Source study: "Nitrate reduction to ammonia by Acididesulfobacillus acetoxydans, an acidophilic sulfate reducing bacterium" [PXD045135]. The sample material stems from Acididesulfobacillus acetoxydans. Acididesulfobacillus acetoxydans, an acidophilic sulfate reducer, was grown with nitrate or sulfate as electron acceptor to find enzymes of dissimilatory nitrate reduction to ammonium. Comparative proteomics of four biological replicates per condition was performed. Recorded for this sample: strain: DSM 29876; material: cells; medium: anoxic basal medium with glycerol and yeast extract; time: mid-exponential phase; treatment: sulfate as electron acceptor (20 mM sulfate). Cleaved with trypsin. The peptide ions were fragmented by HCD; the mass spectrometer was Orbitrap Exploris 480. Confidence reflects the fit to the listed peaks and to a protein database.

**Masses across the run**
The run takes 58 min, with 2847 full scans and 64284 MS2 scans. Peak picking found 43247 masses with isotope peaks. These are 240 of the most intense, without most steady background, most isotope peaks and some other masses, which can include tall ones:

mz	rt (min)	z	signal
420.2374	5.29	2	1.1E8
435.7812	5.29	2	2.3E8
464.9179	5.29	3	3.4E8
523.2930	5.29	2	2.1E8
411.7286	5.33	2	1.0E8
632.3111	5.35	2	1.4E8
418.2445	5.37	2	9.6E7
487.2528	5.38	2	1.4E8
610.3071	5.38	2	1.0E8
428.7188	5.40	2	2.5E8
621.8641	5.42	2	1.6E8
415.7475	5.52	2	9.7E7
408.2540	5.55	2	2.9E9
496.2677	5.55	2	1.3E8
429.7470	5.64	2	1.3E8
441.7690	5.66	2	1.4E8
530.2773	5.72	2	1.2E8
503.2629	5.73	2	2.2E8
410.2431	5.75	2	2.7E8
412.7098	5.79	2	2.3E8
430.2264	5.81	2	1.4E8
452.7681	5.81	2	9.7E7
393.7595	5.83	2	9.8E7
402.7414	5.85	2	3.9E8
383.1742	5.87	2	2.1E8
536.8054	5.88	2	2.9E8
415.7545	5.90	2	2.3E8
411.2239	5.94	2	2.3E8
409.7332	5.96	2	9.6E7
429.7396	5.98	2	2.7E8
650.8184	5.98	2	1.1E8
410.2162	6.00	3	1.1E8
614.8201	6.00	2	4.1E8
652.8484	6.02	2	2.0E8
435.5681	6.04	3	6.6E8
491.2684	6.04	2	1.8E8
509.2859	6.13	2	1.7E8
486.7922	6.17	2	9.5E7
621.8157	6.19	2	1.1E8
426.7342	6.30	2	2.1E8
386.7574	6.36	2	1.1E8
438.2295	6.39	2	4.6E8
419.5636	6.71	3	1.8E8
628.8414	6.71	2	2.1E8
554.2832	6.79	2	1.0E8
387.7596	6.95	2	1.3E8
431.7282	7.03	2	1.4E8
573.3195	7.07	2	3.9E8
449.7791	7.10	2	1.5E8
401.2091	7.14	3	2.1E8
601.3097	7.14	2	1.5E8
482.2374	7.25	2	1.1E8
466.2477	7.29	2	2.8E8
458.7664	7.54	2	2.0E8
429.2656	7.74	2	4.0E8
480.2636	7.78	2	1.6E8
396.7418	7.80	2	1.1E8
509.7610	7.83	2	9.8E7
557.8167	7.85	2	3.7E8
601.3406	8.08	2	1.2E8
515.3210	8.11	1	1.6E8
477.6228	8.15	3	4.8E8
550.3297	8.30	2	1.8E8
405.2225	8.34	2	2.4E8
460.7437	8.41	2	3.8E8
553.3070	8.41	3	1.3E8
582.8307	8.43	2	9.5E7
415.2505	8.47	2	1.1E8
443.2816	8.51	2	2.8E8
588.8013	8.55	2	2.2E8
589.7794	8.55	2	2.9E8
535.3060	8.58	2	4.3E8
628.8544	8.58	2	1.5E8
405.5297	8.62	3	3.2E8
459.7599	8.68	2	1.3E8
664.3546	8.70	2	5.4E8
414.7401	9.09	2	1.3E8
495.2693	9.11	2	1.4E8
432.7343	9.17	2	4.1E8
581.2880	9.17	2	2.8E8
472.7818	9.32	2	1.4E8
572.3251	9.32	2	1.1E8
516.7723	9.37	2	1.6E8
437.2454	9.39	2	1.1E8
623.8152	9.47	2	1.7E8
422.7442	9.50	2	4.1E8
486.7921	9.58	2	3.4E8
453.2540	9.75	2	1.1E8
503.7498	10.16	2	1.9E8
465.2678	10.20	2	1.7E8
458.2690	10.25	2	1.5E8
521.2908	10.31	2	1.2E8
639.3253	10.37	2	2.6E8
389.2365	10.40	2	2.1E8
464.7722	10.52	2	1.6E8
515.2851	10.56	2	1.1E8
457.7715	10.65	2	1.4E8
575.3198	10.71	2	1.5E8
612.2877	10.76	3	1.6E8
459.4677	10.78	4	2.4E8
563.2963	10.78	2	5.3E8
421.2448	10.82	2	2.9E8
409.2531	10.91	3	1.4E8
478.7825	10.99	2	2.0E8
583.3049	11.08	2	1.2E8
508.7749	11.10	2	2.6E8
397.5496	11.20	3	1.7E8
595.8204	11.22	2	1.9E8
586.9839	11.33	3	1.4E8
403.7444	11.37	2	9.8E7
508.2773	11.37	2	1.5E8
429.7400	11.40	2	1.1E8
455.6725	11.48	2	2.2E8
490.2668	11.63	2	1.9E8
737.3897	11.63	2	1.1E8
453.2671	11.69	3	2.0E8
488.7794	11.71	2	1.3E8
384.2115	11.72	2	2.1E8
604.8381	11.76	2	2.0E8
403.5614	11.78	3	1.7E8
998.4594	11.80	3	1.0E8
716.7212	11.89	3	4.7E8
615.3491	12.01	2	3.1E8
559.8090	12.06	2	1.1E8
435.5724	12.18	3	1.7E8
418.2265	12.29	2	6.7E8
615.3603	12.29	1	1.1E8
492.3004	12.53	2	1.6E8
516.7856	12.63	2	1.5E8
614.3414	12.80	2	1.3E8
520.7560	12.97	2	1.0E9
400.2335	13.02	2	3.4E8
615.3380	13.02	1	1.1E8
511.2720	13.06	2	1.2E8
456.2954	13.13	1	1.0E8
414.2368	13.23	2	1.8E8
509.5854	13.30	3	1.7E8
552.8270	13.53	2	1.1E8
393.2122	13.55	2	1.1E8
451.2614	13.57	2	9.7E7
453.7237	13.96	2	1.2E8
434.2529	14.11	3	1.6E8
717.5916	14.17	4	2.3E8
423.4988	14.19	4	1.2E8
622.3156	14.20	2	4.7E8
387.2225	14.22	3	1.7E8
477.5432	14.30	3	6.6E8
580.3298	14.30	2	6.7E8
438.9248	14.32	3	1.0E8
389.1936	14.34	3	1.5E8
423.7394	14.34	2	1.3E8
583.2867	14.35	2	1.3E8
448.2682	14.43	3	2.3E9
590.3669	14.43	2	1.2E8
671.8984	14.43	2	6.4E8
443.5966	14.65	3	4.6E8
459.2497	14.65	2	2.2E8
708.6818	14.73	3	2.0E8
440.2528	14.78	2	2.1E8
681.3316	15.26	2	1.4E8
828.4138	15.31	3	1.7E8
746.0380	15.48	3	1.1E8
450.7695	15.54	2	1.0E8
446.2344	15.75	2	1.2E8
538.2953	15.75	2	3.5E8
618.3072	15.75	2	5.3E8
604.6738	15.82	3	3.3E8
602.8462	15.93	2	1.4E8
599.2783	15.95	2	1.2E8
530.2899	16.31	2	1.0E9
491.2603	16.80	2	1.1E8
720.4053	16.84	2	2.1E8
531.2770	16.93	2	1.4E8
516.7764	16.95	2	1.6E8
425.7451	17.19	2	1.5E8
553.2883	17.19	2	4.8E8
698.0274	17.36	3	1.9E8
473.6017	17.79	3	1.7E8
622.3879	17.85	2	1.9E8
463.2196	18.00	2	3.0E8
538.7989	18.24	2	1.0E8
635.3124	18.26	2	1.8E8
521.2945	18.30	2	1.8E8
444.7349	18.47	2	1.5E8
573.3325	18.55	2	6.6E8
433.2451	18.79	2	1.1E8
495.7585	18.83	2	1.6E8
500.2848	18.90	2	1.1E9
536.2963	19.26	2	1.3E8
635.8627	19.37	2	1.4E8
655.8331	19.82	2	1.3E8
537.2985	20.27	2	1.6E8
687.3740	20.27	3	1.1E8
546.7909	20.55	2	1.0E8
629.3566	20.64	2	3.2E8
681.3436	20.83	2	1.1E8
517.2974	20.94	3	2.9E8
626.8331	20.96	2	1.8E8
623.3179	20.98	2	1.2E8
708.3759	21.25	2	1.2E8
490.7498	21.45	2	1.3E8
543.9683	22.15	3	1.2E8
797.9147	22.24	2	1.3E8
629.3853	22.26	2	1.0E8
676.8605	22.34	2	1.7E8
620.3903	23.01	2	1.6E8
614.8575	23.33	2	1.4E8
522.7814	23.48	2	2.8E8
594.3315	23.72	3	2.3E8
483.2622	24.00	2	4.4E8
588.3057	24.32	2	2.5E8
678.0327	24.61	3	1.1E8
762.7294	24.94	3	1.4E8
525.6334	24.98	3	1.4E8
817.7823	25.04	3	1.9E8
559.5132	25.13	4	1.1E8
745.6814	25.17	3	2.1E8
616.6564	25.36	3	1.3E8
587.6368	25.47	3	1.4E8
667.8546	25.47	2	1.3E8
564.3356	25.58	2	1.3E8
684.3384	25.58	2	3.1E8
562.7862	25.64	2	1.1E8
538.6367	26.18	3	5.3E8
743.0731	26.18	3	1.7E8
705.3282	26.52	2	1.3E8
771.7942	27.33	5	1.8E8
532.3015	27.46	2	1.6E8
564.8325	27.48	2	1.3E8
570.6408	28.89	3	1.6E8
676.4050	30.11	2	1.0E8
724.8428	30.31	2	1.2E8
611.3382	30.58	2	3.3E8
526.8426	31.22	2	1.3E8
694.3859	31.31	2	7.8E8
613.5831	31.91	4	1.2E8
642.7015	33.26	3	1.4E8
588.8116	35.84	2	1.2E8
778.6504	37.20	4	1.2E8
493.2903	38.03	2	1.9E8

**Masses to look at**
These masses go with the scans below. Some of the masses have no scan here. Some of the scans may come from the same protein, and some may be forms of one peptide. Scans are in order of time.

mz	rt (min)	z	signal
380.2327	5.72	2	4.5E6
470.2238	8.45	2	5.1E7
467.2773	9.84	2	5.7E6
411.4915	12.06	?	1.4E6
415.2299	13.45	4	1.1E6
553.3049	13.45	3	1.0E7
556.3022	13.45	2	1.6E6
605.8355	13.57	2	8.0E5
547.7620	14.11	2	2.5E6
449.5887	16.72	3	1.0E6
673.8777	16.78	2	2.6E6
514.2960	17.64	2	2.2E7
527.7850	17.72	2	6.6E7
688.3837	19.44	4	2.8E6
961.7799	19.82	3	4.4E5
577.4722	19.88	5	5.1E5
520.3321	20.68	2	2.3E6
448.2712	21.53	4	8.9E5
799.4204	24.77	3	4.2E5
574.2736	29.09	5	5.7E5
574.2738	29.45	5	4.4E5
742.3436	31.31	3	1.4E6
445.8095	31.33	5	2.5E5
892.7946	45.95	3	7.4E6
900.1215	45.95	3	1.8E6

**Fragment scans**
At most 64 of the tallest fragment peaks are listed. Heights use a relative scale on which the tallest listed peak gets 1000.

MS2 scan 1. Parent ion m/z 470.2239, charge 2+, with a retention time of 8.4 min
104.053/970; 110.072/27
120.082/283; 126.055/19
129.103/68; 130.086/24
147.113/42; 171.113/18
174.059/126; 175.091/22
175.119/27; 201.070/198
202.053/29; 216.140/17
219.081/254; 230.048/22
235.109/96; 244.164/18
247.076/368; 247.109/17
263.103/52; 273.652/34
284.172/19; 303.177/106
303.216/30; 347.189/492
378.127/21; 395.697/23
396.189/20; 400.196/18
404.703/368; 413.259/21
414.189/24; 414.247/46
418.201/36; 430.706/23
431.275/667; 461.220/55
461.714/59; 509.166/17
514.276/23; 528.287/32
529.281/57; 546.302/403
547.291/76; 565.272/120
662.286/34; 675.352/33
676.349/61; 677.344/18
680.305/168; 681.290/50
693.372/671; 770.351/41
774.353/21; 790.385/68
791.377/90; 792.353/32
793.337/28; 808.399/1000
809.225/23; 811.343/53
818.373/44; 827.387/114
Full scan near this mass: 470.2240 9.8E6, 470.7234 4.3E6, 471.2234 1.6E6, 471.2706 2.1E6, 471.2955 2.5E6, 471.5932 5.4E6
Peptide candidates:
* MDFDQRK 0.99
Source protein: Uncharacterized protein (DEACI_0266, A0A8S0X2Z7)
Fragment annotation:
104.053 imm. M
120.082 imm. F
129.103 y1-H2O
130.086 y1-NH3
147.113 y1
219.081 a2
235.109 int(DF-CO)
247.076 b2
263.103 int(DF)
273.652 y4(2+)
303.216 y2
347.189 y5(2+)
395.697 y6-H2O(2+)
396.189 y6-NH3(2+)
400.196 int(DQR)
404.703 y6(2+)
414.247 y3-NH3
431.275 y3
461.220 parent-H2O(2+)
461.714 parent-NH3(2+)
528.287 y4-H2O
529.281 y4-NH3
546.302 y4
676.349 y5-NH3
693.372 y5
790.385 y6-H2O
791.377 y6-NH3
793.337 b6
808.399 y6

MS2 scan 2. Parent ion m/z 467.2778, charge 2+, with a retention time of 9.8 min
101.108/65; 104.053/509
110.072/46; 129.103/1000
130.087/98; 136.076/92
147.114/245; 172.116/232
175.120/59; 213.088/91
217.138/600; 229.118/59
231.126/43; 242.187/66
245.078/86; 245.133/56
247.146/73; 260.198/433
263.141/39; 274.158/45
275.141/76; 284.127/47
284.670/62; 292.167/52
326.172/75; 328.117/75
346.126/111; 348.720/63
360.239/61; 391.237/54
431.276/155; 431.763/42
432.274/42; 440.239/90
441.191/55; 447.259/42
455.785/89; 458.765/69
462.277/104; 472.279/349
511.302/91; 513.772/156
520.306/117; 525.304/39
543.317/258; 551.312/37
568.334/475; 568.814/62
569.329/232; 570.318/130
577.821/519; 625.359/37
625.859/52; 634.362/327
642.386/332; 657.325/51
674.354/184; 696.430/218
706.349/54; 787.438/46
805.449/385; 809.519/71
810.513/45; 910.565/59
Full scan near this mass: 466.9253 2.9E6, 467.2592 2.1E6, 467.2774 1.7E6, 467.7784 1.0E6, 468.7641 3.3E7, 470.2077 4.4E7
Peptide candidates:
* KYVAPDLK 0.99
Source protein: Uncharacterized protein (DEACI_0266, A0A8S0X2Z7)
Fragment annotation:
101.108 a1
129.103 y1-H2O
130.087 y1-NH3
136.076 imm. Y
147.114 y1
242.187 y2-H2O
260.198 y2
274.158 b2-H2O
275.141 b2-NH3
284.127 int(APD)
292.167 b2
326.172 int(PDL)
391.237 b3
458.765 parent-NH3(2+)
462.277 b4
472.279 y4
525.304 y5-H2O
543.317 y5
625.359 y6-NH3
642.386 y6
657.325 b6-NH3
674.354 b6
787.438 b7
805.449 y7
Apparently also in the isolation window: MLDETLKHAGRK, 3+, precursor 466.92. Ions: b2 245.133, y3 360.239, y4 431.276, y5 568.334, y6 696.430, y7 809.519, y8 910.565

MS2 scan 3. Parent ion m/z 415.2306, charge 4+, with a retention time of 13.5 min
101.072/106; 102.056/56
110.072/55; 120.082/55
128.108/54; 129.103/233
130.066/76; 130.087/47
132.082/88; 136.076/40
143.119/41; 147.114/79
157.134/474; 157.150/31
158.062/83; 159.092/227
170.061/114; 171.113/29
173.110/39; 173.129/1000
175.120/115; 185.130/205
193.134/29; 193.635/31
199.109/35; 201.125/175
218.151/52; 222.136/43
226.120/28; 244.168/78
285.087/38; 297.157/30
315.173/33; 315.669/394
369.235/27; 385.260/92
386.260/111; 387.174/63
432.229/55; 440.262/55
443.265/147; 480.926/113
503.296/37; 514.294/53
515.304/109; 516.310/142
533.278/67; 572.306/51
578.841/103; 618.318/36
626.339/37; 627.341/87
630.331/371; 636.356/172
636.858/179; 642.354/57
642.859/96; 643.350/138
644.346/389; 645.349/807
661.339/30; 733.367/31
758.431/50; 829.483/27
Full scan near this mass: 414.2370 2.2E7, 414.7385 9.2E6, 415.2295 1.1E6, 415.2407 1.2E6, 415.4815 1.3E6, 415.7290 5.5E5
Peptide candidates:
* TVWDSQLKKEPGAAK 0.99
Source protein: Uncharacterized protein (DEACI_0266, A0A8S0X2Z7)
Fragment annotation:
101.072 imm. Q
102.056 imm. E
129.103 y1-H2O
130.087 y1-NH3
147.114 y1
159.092 imm. W
173.129 a2
201.125 b2
218.151 y2
222.136 y5(2+)
226.120 int(PGA)
297.157 int(PGAA)
443.265 y5
480.926 b13(3+)
572.306 y6
578.841 y11(2+)
636.356 y12(2+)
636.858 y12(2+) 13C

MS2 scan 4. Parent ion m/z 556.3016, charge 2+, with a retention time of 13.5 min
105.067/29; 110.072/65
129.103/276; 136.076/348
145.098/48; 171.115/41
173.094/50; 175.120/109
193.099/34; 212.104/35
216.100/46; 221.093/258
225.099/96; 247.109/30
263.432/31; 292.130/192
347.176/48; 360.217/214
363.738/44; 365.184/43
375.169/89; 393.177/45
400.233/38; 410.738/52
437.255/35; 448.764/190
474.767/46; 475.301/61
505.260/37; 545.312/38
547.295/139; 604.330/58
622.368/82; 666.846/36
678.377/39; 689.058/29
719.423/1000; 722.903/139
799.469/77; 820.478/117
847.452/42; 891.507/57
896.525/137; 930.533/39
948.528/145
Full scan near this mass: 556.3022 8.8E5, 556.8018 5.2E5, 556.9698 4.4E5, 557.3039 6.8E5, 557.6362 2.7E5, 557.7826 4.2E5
Peptide candidates:
* YGATPFATKR 0.99
Source protein: Uncharacterized protein (DEACI_0266, A0A8S0X2Z7)
Fragment annotation:
136.076 imm. Y
145.098 int(AT-CO)
173.094 int(AT)
175.120 y1
193.099 a2
221.093 b2
292.130 b3
360.217 y6(2+)
365.184 a4
375.169 b4-H2O
393.177 b4
410.738 y7(2+)
437.255 y8-H2O(2+)
474.767 y9(2+)
475.301 y4
545.312 int(PFATK)
547.295 parent-H2O(2+)
622.368 y5
719.423 y6
820.478 y7
891.507 y8
948.528 y9

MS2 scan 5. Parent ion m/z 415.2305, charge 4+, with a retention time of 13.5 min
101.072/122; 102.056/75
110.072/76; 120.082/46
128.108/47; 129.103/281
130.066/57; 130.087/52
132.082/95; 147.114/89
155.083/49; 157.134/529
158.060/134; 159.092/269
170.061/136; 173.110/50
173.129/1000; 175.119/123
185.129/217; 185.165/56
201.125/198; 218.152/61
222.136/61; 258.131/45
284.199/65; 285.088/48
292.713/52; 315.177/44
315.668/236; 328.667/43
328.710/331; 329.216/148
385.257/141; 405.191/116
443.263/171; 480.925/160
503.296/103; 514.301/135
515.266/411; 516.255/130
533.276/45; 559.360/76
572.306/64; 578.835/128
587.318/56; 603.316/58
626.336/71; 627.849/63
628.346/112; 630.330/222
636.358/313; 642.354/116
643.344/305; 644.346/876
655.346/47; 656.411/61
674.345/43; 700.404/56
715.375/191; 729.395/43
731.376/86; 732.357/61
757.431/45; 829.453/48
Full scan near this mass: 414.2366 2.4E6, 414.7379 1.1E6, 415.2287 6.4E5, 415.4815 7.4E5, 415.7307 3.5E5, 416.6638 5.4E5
Same precursor as scan 3 and at about the same time. The peaks in common include that scan's b13(3+), y1, y2, y5, y5(2+), y6, y11(2+) and y12(2+).
Peptide candidates:
* TVWDSQLKKEPGAAK 0.99
Source protein: Uncharacterized protein (DEACI_0266, A0A8S0X2Z7)
Fragment annotation:
101.072 imm. Q
102.056 imm. E
129.103 y1-H2O
130.087 y1-NH3
147.114 y1
159.092 imm. W
173.129 a2
201.125 b2
218.152 y2
222.136 y5(2+)
443.263 y5
480.925 b13(3+)
572.306 y6
578.835 y11(2+)
627.849 y12-NH3(2+)
636.358 y12(2+)
700.404 y7
729.395 y13(2+)
829.453 parent(2+)

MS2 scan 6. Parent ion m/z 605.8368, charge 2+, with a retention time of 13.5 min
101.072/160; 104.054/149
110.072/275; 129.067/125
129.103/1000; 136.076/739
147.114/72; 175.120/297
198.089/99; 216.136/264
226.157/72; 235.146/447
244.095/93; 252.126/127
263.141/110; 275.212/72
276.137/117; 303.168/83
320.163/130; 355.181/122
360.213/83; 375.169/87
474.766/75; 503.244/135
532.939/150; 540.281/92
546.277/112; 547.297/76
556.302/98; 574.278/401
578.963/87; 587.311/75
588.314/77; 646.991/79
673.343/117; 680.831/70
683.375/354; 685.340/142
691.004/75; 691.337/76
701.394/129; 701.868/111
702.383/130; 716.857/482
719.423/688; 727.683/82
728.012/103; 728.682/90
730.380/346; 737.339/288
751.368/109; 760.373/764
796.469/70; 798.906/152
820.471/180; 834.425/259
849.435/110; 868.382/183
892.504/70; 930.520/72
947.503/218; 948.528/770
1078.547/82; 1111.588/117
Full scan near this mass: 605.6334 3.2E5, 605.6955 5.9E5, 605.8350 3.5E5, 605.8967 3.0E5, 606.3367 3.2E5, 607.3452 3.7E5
Against scan 4, this peptide measures about 99.07 Da heavier. Shared peaks include that scan's y1, y6, y6(2+), y7, y9 and y9(2+). Moved by the same mass: scan 4's b2 to 320.163 (b3 here).
Peptide candidates:
* VYGATPFATKR 0.99
Source protein: Uncharacterized protein (DEACI_0266, A0A8S0X2Z7)
Fragment annotation:
136.076 imm. Y
175.120 y1
235.146 a2
263.141 b2
320.163 b3
360.213 y6(2+)
474.766 y9(2+)
547.297 y10-H2O(2+)
556.302 y10(2+)
719.423 y6
820.471 y7
930.520 y9-H2O
948.528 y9
1111.588 y10

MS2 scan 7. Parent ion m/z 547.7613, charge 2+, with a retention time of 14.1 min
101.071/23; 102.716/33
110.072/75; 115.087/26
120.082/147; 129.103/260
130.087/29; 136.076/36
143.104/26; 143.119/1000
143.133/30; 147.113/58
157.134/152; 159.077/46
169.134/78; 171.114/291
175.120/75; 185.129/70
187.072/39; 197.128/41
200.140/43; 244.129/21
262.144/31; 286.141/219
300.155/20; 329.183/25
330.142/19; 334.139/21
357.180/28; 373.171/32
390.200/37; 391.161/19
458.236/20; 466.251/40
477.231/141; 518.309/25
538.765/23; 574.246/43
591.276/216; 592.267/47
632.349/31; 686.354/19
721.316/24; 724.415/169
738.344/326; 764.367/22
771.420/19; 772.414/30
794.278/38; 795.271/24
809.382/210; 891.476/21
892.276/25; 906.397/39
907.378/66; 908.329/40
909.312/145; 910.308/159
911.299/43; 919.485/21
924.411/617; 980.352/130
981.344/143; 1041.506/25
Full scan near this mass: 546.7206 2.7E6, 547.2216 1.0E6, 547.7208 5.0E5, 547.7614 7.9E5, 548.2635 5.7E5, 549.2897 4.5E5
Peptide candidates:
* GIDAFNSQDK 0.99
Source protein: Uncharacterized protein (DEACI_0266, A0A8S0X2Z7)
Fragment annotation:
101.071 imm. Q
120.082 imm. F
129.103 y1-H2O
130.087 y1-NH3
143.119 a2
147.113 y1
159.077 int(DA-CO)
171.114 b2
187.072 int(DA)
244.129 y2-H2O
262.144 y2
286.141 b3
300.155 int(IDA)
329.183 a4
330.142 int(NSQ)
334.139 int(DAF)
357.180 b4
373.171 y3-NH3
390.200 y3
477.231 y4
574.246 y5-NH3
591.276 y5
721.316 y6-NH3
738.344 y6
809.382 y7
906.397 y8-H2O
907.378 y8-NH3
924.411 y8

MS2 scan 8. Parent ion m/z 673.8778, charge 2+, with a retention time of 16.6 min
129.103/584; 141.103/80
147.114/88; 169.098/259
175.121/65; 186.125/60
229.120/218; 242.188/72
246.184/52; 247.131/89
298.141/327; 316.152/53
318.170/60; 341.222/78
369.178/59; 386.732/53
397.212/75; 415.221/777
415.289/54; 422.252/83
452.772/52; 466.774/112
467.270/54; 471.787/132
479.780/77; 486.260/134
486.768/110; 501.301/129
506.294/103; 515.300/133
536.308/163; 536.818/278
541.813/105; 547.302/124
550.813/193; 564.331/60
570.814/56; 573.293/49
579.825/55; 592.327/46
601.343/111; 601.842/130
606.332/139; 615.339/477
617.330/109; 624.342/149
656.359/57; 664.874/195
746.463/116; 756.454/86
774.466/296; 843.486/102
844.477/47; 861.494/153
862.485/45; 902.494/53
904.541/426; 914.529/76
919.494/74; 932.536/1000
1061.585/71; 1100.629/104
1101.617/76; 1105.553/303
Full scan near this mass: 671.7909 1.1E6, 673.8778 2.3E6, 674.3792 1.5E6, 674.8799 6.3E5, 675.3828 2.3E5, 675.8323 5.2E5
Peptide candidates:
* YRNLKVSAPAEV 0.99
Source protein: DNA-directed RNA polymerase subunit beta' (rpoC, A0A8S0WLQ8)
Fragment annotation:
141.103 int(AP-CO)
169.098 int(AP)
229.120 y2-H2O
242.188 int(LK)
247.131 y2
298.141 int(PAE)
318.170 y3
369.178 int(APAE)
397.212 y4-H2O
415.221 y4
422.252 b7-H2O(2+)
466.774 b8(2+)
486.260 y5
506.294 b9-H2O(2+)
515.300 b9(2+)
541.813 b10-H2O(2+)
547.302 b4
550.813 b10(2+)
573.293 y6
606.332 b11-H2O(2+)
615.339 b11(2+)
664.874 parent-H2O(2+)
756.454 b6-H2O
774.466 b6
843.486 b7-H2O
844.477 b7-NH3
861.494 b7
904.541 a8
914.529 b8-H2O
932.536 b8
1100.629 b10

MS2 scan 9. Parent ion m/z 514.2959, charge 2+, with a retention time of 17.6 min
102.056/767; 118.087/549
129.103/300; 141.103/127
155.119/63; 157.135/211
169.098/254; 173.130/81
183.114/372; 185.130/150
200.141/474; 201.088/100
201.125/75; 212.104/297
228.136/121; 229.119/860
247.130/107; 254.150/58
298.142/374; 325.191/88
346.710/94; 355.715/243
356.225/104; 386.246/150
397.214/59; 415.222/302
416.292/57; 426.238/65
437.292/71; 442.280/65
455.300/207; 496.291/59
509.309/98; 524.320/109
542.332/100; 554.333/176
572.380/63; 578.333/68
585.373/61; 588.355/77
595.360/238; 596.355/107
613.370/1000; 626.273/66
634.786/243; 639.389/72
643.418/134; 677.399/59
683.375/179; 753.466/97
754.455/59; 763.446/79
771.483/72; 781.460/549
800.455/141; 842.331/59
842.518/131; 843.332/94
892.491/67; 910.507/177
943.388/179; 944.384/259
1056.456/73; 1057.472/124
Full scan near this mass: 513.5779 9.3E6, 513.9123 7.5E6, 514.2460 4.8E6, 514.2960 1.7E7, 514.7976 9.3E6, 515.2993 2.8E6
Compared with scan 8, this peptide measures about 319.16 Da lighter. The peaks in common include that scan's y2 and y4. Moved by the same mass, divided by the ion's charge: scan 8's b4 to 228.136 (b2 here), b6 to 455.300 (b4 here), b7 to 542.332 (b5 here), b8 to 613.370 (b6 here), b9(2+) to 355.715 (b7(2+) here).
Peptide candidates:
* NLKVSAPAEV 0.99
Source protein: DNA-directed RNA polymerase subunit beta' (rpoC, A0A8S0WLQ8)
Fragment annotation:
102.056 imm. E
118.087 y1
141.103 int(AP-CO)
169.098 int(AP)
200.141 a2
201.088 int(AE)
228.136 b2
229.119 y2-H2O
247.130 y2
298.142 int(PAE)
346.710 b7-H2O(2+)
355.715 b7(2+)
397.214 y4-H2O
415.222 y4
437.292 b4-H2O
455.300 b4
524.320 b5-H2O
542.332 b5
585.373 a6
595.360 b6-H2O
613.370 b6
753.466 a8
763.446 b8-H2O
781.460 b8
800.455 y8
892.491 b9-H2O
910.507 b9
Apparently also in the isolation window: ALAQAGVVGIK, 2+, precursor 513.82. Ions: b2 185.130, y4 416.292, y6 572.380, y7 643.418, y9 842.518

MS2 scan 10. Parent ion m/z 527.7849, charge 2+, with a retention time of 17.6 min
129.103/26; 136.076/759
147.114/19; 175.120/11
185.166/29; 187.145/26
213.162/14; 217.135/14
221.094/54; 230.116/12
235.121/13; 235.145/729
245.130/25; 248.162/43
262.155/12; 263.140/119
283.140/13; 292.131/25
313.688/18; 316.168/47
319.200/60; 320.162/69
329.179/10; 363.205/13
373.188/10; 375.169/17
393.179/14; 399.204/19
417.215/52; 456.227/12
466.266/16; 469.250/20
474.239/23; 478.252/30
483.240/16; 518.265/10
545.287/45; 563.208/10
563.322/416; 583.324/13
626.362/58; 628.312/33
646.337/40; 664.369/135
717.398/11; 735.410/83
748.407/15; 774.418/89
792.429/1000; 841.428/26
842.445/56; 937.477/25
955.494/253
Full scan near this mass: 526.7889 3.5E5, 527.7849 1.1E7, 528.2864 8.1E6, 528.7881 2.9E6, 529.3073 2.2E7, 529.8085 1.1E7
Compared with scan 6, the neutral mass is about 156.10 Da lighter. The peaks in common include scan 6's b2 and b3. Shifted by that mass, divided by the ion's charge: that scan's y6 to 563.322 (y5 here), y7 to 664.369 (y6 here), y9 to 792.429 (y8 here), y10 to 955.494 (y9 here), y10(2+) to 478.252 (y9(2+) here).
Peptide candidates:
* VYGATPFATK 0.99
Source protein: Uncharacterized protein (DEACI_0266, A0A8S0X2Z7)
Fragment annotation:
129.103 y1-H2O
136.076 imm. Y
147.114 y1
221.094 int(YG)
230.116 int(GAT)
235.145 a2
245.130 b2-H2O
248.162 y2
263.140 b2
292.131 int(YGA)
316.168 int(PFA)
319.200 y3
320.162 b3
373.188 b4-H2O
393.179 int(YGAT)
417.215 int(ATPF)
466.266 y4
469.250 y9-H2O(2+)
474.239 b5-H2O
478.252 y9(2+)
563.322 y5
664.369 y6
717.398 y7-H2O
735.410 y7
774.418 y8-H2O
792.429 y8
937.477 y9-H2O
955.494 y9

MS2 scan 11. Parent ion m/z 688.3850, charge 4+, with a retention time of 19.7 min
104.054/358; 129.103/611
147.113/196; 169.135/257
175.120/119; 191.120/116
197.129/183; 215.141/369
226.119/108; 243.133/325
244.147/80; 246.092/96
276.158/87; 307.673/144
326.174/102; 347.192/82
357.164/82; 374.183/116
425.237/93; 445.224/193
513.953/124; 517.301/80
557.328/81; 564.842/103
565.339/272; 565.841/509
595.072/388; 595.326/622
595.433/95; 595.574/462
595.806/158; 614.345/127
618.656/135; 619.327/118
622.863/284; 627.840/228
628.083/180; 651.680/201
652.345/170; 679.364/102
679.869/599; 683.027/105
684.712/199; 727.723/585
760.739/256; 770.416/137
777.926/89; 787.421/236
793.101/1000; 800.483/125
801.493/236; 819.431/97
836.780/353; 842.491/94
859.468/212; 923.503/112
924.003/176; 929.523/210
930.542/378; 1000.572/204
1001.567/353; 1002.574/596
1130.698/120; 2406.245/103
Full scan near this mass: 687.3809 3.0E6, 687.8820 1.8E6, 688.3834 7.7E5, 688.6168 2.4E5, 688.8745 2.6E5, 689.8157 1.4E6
Peptide candidates: not identified
Part of the spectrum fits: MNKAELVAAVAEK, 2+, precursor 687.38. Ions: y1 147.113, b2 246.092, y2 276.158, y3 347.192, b3 374.183, b4 445.224, y5 517.301, y8 800.483, y10 1000.572

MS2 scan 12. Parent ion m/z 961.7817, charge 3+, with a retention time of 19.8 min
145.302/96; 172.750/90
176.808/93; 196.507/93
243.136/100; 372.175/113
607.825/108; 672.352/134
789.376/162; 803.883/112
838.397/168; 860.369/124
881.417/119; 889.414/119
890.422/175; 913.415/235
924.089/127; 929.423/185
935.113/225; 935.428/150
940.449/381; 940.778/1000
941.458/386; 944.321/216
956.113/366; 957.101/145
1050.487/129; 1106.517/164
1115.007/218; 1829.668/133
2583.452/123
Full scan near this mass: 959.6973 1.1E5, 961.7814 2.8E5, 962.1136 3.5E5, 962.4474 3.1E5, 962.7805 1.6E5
Peptide candidates:
* IEEFHQEIHDM[Oxidation]DEHLFRNNTNAK 0.90
Source protein: Uncharacterized protein (DEACI_0266, A0A8S0X2Z7)
Fragment annotation:
243.136 b2
372.175 b3
607.825 y10(2+)
672.352 y11(2+)
913.415 b7
924.089 y22(3+)
929.423 y15(2+)
940.449 parent-CH4SO(3+)
940.778 parent-CH4SO(3+) 13C
956.113 parent-NH3(3+)
1050.487 y17(2+)

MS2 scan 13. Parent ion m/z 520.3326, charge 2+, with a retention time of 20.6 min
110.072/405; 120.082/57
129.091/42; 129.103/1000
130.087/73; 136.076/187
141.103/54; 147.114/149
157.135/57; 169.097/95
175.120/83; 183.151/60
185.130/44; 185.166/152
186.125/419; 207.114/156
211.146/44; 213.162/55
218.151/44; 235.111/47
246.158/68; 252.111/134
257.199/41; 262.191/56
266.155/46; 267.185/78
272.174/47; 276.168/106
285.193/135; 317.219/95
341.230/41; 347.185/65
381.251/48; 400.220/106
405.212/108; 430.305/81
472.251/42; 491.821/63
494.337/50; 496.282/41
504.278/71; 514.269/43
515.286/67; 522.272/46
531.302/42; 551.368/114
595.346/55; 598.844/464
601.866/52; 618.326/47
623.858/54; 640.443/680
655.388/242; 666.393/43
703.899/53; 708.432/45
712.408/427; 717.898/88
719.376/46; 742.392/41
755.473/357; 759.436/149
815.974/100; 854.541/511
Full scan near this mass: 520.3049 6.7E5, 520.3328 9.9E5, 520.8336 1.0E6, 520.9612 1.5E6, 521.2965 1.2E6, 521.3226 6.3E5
Peptide candidates:
* GKVDPLLGLK 0.99
Source protein: DNA-directed RNA polymerase subunit beta' (rpoC, A0A8S0WLQ8)
Fragment annotation:
129.103 y1-H2O
130.087 y1-NH3
147.114 y1
169.097 b2-NH3
186.125 b2
257.199 a3
267.185 b3-H2O
285.193 b3
317.219 y3
381.251 int(PLLG)
400.220 b4
430.305 y4
491.821 y9(2+)
494.337 int(PLLGL)
640.443 y6
755.473 y7
854.541 y8
Apparently also in the isolation window: ALRPLPEKFHGLTNVETR, 4+, precursor 520.30. Ions: y1 175.120, b2 185.130, y2 276.168, b3 341.230, y3 405.212, y4 504.278, b5 551.368, y5 618.326, y6 719.376

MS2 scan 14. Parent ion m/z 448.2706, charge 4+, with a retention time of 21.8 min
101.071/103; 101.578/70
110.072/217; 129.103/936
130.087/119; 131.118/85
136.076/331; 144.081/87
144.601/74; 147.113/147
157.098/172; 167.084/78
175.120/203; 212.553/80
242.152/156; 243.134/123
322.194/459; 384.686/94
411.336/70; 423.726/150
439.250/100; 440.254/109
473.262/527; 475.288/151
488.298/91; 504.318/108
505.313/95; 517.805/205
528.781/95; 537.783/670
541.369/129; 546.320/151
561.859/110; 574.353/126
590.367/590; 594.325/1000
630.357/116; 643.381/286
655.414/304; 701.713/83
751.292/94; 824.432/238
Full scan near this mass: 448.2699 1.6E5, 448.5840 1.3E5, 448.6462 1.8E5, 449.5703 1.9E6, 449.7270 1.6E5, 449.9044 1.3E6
Peptide candidates:
* KIEAVKDLHLPAGSLAK 0.90
Source protein: DUF881 domain-containing protein (DEACI_0545, A0A8S0WVW5)
Fragment annotation:
110.072 imm. H
129.103 y1-H2O
130.087 y1-NH3
147.113 y1
322.194 y7(2+)
475.288 y5
517.805 b9(2+)
574.353 b10(2+)
643.381 y7

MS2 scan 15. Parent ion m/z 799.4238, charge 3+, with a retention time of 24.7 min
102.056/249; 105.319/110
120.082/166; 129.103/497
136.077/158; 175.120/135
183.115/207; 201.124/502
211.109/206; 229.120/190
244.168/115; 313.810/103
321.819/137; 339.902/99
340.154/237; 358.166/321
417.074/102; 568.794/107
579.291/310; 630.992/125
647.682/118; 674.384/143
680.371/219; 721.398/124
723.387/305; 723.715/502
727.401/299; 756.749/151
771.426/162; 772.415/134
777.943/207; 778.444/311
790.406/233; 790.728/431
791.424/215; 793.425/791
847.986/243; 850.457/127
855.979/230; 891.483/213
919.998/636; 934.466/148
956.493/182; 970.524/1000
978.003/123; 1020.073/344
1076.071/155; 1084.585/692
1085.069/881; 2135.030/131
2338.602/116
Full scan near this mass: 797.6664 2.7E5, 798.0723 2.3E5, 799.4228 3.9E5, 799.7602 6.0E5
Peptide candidates:
* EVEVTGAKEERIVYTIPYGSR 0.99
Source protein: DNA-directed RNA polymerase subunit beta' (rpoC, A0A8S0WLQ8)
Fragment annotation:
102.056 a1
136.077 imm. Y
175.120 y1
201.124 a2
211.109 b2-H2O
229.120 b2
340.154 b3-H2O
358.166 b3
579.291 y5
680.371 y18(3+)
723.387 y19(3+)
723.715 y19(3+) 13C
727.401 y12(2+)
793.425 y7
855.979 y14(2+)
891.483 y15(2+)
919.998 y16(2+)
956.493 y8
970.524 y17(2+)
1020.073 y18(2+)
1076.071 y19-NH3(2+)
1084.585 y19(2+)

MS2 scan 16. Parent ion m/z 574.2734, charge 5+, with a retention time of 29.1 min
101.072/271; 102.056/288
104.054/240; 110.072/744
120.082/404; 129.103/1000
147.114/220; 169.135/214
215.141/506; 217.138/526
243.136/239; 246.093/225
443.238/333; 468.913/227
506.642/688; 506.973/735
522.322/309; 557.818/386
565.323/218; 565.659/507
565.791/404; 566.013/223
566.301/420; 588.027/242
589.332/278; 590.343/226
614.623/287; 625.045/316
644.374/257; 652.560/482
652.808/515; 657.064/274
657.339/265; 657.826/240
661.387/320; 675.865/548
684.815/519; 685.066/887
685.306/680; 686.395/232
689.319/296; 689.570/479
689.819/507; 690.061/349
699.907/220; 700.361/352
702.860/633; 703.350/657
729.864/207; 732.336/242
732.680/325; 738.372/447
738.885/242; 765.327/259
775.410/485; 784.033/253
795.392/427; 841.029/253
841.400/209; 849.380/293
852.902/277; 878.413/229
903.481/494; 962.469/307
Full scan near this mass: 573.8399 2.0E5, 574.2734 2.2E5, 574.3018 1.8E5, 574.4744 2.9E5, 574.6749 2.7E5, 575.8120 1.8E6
Peptide candidates:
* IEEFHQEIHDMDEHLFRNNTNAK 0.90
Source protein: Uncharacterized protein (DEACI_0266, A0A8S0X2Z7)
Fragment annotation:
101.072 imm. Q
102.056 imm. E
104.054 imm. M
110.072 imm. H
120.082 imm. F
129.103 y1-H2O
147.114 y1
215.141 a2
243.136 b2
614.623 y15(3+)
729.864 y12(2+)
795.392 y13(2+)
852.902 y14(2+)

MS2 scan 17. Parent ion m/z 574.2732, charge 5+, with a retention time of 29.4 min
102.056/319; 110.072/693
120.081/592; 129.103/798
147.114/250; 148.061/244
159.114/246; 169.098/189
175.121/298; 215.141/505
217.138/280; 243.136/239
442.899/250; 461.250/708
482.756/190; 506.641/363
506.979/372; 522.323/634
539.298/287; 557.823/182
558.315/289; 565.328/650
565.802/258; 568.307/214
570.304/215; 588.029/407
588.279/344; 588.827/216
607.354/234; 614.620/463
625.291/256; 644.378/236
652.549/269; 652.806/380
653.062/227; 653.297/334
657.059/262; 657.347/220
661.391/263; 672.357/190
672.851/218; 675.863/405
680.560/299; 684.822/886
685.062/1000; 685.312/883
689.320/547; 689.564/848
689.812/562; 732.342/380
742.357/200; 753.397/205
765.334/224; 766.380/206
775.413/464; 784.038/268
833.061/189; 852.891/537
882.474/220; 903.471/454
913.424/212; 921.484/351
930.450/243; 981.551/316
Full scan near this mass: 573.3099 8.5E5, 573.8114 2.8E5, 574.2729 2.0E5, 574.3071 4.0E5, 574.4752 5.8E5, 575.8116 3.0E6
The same precursor as scan 16 and at about the same time. The peaks in common include scan 16's b2, y1, y14(2+) and y15(3+).
Peptide candidates:
* IEEFHQEIHDMDEHLFRNNTNAK 0.90
Source protein: Uncharacterized protein (DEACI_0266, A0A8S0X2Z7)
Fragment annotation:
102.056 imm. E
110.072 imm. H
120.081 imm. F
129.103 y1-H2O
147.114 y1
215.141 a2
243.136 b2
482.756 y8(2+)
539.298 y9(2+)
614.620 y15(3+)
672.357 y11(2+)
852.891 y14(2+)

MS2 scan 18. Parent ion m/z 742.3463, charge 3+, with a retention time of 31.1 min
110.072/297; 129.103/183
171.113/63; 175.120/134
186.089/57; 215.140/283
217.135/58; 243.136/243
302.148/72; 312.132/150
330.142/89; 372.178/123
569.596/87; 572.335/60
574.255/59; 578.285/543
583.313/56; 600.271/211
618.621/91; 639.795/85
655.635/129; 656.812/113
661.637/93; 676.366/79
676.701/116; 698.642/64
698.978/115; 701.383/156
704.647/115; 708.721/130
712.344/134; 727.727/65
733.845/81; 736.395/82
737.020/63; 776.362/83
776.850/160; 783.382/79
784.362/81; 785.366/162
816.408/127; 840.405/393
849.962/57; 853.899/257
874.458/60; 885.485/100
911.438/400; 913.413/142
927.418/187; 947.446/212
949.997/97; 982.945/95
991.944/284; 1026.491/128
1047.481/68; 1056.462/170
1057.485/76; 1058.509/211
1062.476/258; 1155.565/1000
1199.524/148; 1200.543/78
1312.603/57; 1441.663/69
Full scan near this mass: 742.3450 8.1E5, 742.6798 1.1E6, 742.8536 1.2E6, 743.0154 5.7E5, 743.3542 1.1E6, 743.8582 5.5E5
Relative to scan 12, the neutral mass is about 658.31 Da lighter. Recurring here: scan 12's b2, b3 and b7. Moved by the same mass, divided by the ion's charge: that scan's y15(2+) to 600.271 (y9(2+) here), y22(3+) to 704.647 (y16(3+) here).
Peptide candidates:
* IEEFHQEIHDMDEHLFR 0.99
Source protein: Uncharacterized protein (DEACI_0266, A0A8S0X2Z7)
Fragment annotation:
110.072 imm. H
175.120 y1
215.140 a2
243.136 b2
372.178 b3
572.335 y4
600.271 y9(2+)
618.621 y14(3+)
639.795 b10(2+)
656.812 y10(2+)
661.637 y15(3+)
701.383 y5
704.647 y16(3+)
776.362 y12-H2O(2+)
776.850 y12-NH3(2+)
784.362 b6
785.366 y12(2+)
816.408 y6
853.899 y13(2+)
913.413 b7
927.418 y14(2+)
947.446 y7
982.945 y15-H2O(2+)
991.944 y15(2+)
1026.491 b8
1047.481 y16-H2O(2+)
1056.462 y16(2+)
1062.476 y8
1199.524 y9
1312.603 y10
1441.663 y11
Apparently also in the isolation window: GGAGSPFAGAEFFNR, 2+, precursor 742.85. Ions: b3 186.089, b5 330.142, y5 712.344, y6 783.382, y7 840.405, y8 911.438, y9 1058.509, y10 1155.565

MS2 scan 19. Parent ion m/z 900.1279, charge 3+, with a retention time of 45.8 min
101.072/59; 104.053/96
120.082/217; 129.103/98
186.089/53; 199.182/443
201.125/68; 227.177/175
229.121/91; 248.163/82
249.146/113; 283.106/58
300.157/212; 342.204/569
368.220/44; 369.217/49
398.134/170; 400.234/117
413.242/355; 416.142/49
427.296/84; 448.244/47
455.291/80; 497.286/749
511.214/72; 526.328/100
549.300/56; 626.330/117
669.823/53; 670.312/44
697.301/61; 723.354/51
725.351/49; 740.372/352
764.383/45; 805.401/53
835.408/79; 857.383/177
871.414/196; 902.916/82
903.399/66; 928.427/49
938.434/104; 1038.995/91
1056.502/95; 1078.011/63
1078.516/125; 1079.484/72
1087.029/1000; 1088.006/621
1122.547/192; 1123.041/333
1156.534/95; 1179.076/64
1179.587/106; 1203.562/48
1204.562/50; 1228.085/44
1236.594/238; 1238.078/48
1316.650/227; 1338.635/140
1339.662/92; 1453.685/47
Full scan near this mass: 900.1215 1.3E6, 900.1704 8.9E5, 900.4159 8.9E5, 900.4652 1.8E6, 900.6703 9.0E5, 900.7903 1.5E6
Peptide candidates:
* LIDLAPSIAGFFDPNNGGLSQTAETK, carrying a sodium ion in place of a proton (+21.982 Da) at an undetermined site 0.40
Source protein: Uncharacterized protein (DEACI_0266, A0A8S0X2Z7), if the peptide is right
Fragment annotation:
101.072 imm. Q
120.082 imm. F
129.103 y1-H2O
199.182 a2
201.125 int(SI)
227.177 b2
229.121 int(ID)
248.163 y2
300.157 int(DLA)
342.204 b3
369.217 int(LAPS)
413.242 int(IDLA)
427.296 a4
448.244 y4
455.291 b4
526.328 b5
764.383 y7
902.916 y17(2+)
938.434 y18(2+)
1078.011 y21-H2O(2+)
1078.516 y21-NH3(2+)
1087.029 y21(2+)
1122.547 y22(2+)
1123.041 y22(2+) 13C
1179.076 y23(2+)
1179.587 y23(2+) 13C
1228.085 y24-NH3(2+)
1236.594 y24(2+)
1316.650 y13

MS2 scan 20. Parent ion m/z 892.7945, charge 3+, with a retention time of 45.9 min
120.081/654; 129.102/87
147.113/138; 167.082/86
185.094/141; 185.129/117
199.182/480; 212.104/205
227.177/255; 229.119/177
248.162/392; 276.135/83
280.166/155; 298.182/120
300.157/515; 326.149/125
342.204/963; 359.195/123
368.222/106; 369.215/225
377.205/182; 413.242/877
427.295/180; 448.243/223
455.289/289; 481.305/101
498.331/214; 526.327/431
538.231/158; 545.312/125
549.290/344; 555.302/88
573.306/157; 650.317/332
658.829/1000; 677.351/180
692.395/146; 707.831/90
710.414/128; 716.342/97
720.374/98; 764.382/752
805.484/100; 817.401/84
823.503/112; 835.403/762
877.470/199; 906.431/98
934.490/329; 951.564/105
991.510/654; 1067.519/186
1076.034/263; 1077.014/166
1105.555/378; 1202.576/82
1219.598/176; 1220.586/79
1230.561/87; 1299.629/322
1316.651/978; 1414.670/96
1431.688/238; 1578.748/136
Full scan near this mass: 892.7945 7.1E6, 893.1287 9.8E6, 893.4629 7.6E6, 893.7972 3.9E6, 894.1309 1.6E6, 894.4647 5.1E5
Peptide candidates:
* LIDLAPSIAGFFDPNNGGLSQTAETK 0.99
Source protein: Uncharacterized protein (DEACI_0266, A0A8S0X2Z7)
Fragment annotation:
120.081 imm. F
129.102 y1-H2O
147.113 y1
167.082 int(PS-H2O)
185.094 int(PS)
185.129 int(LA)
199.182 a2
212.104 int(PN)
227.177 b2
229.119 int(ID)
248.162 y2
276.135 int(AGF)
300.157 int(DLA)
326.149 int(PNN)
342.204 b3
359.195 y3-H2O
369.215 int(LAPS)
377.205 y3
413.242 int(IDLA)
427.295 a4
448.243 y4
455.289 b4
498.331 a5
526.327 b5
549.290 y5
573.306 int(PSIAGF)
650.317 y13-NH3(2+)
658.829 y13(2+)
677.351 y6
692.395 b7-H2O
707.831 y14-NH3(2+)
710.414 b7
716.342 y14(2+)
764.382 y7
805.484 b8-H2O
817.401 y24(3+)
823.503 b8
877.470 y8
934.490 y9
951.564 b10
991.510 y10
1067.519 y21-NH3(2+)
1076.034 y21(2+)
1105.555 y11
1202.576 y12-NH3
1219.598 y12
1299.629 y13-NH3
1316.651 y13
1431.688 y14
1578.748 y15

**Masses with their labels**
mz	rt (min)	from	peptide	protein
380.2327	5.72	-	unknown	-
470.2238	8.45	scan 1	MDFDQRK	Uncharacterized protein (A0A8S0X2Z7)
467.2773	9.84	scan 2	KYVAPDLK	Uncharacterized protein (A0A8S0X2Z7)
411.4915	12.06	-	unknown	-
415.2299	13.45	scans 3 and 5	TVWDSQLKKEPGAAK	Uncharacterized protein (A0A8S0X2Z7)
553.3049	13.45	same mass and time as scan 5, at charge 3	TVWDSQLKKEPGAAK	Uncharacterized protein (A0A8S0X2Z7)
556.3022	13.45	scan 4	YGATPFATKR	Uncharacterized protein (A0A8S0X2Z7)
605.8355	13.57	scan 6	VYGATPFATKR	Uncharacterized protein (A0A8S0X2Z7)
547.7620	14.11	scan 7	GIDAFNSQDK	Uncharacterized protein (A0A8S0X2Z7)
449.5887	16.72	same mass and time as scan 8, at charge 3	YRNLKVSAPAEV	rpoC
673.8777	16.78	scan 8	YRNLKVSAPAEV	rpoC
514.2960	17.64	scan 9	NLKVSAPAEV	rpoC
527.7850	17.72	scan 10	VYGATPFATK	Uncharacterized protein (A0A8S0X2Z7)
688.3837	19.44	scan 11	unknown	-
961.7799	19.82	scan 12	IEEFHQEIHDM[Oxidation]DEHLFRNNTNAK	Uncharacterized protein (A0A8S0X2Z7)
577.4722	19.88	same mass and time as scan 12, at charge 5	IEEFHQEIHDM[Oxidation]DEHLFRNNTNAK	Uncharacterized protein (A0A8S0X2Z7)
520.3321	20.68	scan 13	GKVDPLLGLK	rpoC
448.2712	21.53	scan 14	KIEAVKDLHLPAGSLAK	DUF881 domain-containing protein (A0A8S0WVW5)
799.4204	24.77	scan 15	EVEVTGAKEERIVYTIPYGSR	rpoC
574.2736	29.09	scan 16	IEEFHQEIHDMDEHLFRNNTNAK	Uncharacterized protein (A0A8S0X2Z7)
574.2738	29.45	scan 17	IEEFHQEIHDMDEHLFRNNTNAK	Uncharacterized protein (A0A8S0X2Z7)
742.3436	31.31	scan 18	IEEFHQEIHDMDEHLFR	Uncharacterized protein (A0A8S0X2Z7)
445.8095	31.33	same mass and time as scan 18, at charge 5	IEEFHQEIHDMDEHLFR	Uncharacterized protein (A0A8S0X2Z7)
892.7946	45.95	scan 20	LIDLAPSIAGFFDPNNGGLSQTAETK	Uncharacterized protein (A0A8S0X2Z7)
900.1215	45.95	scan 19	LIDLAPSIAGFFDPNNGGLSQTAETK + a sodium ion in place of a proton (+21.982 Da) (site open) (only a guess)	Uncharacterized protein (A0A8S0X2Z7), if the peptide is right

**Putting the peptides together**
- Scans 1, 2, 3, 4, 5, 6, 7, 10, 12, 16, 17, 18 and 20: 10 peptides of Uncharacterized protein (DEACI_0266, A0A8S0X2Z7). These scans cover residues 1-7, 118-151, 190-204, 219-228 and 231-264 of its 264 residues. Scan 19 may belong here too.
- Scans 8, 9, 13 and 15: 4 peptides of DNA-directed RNA polymerase subunit beta' (rpoC, A0A8S0WLQ8). These scans cover residues 954-974, 1118-1127 and 1145-1156 of its 1156 residues.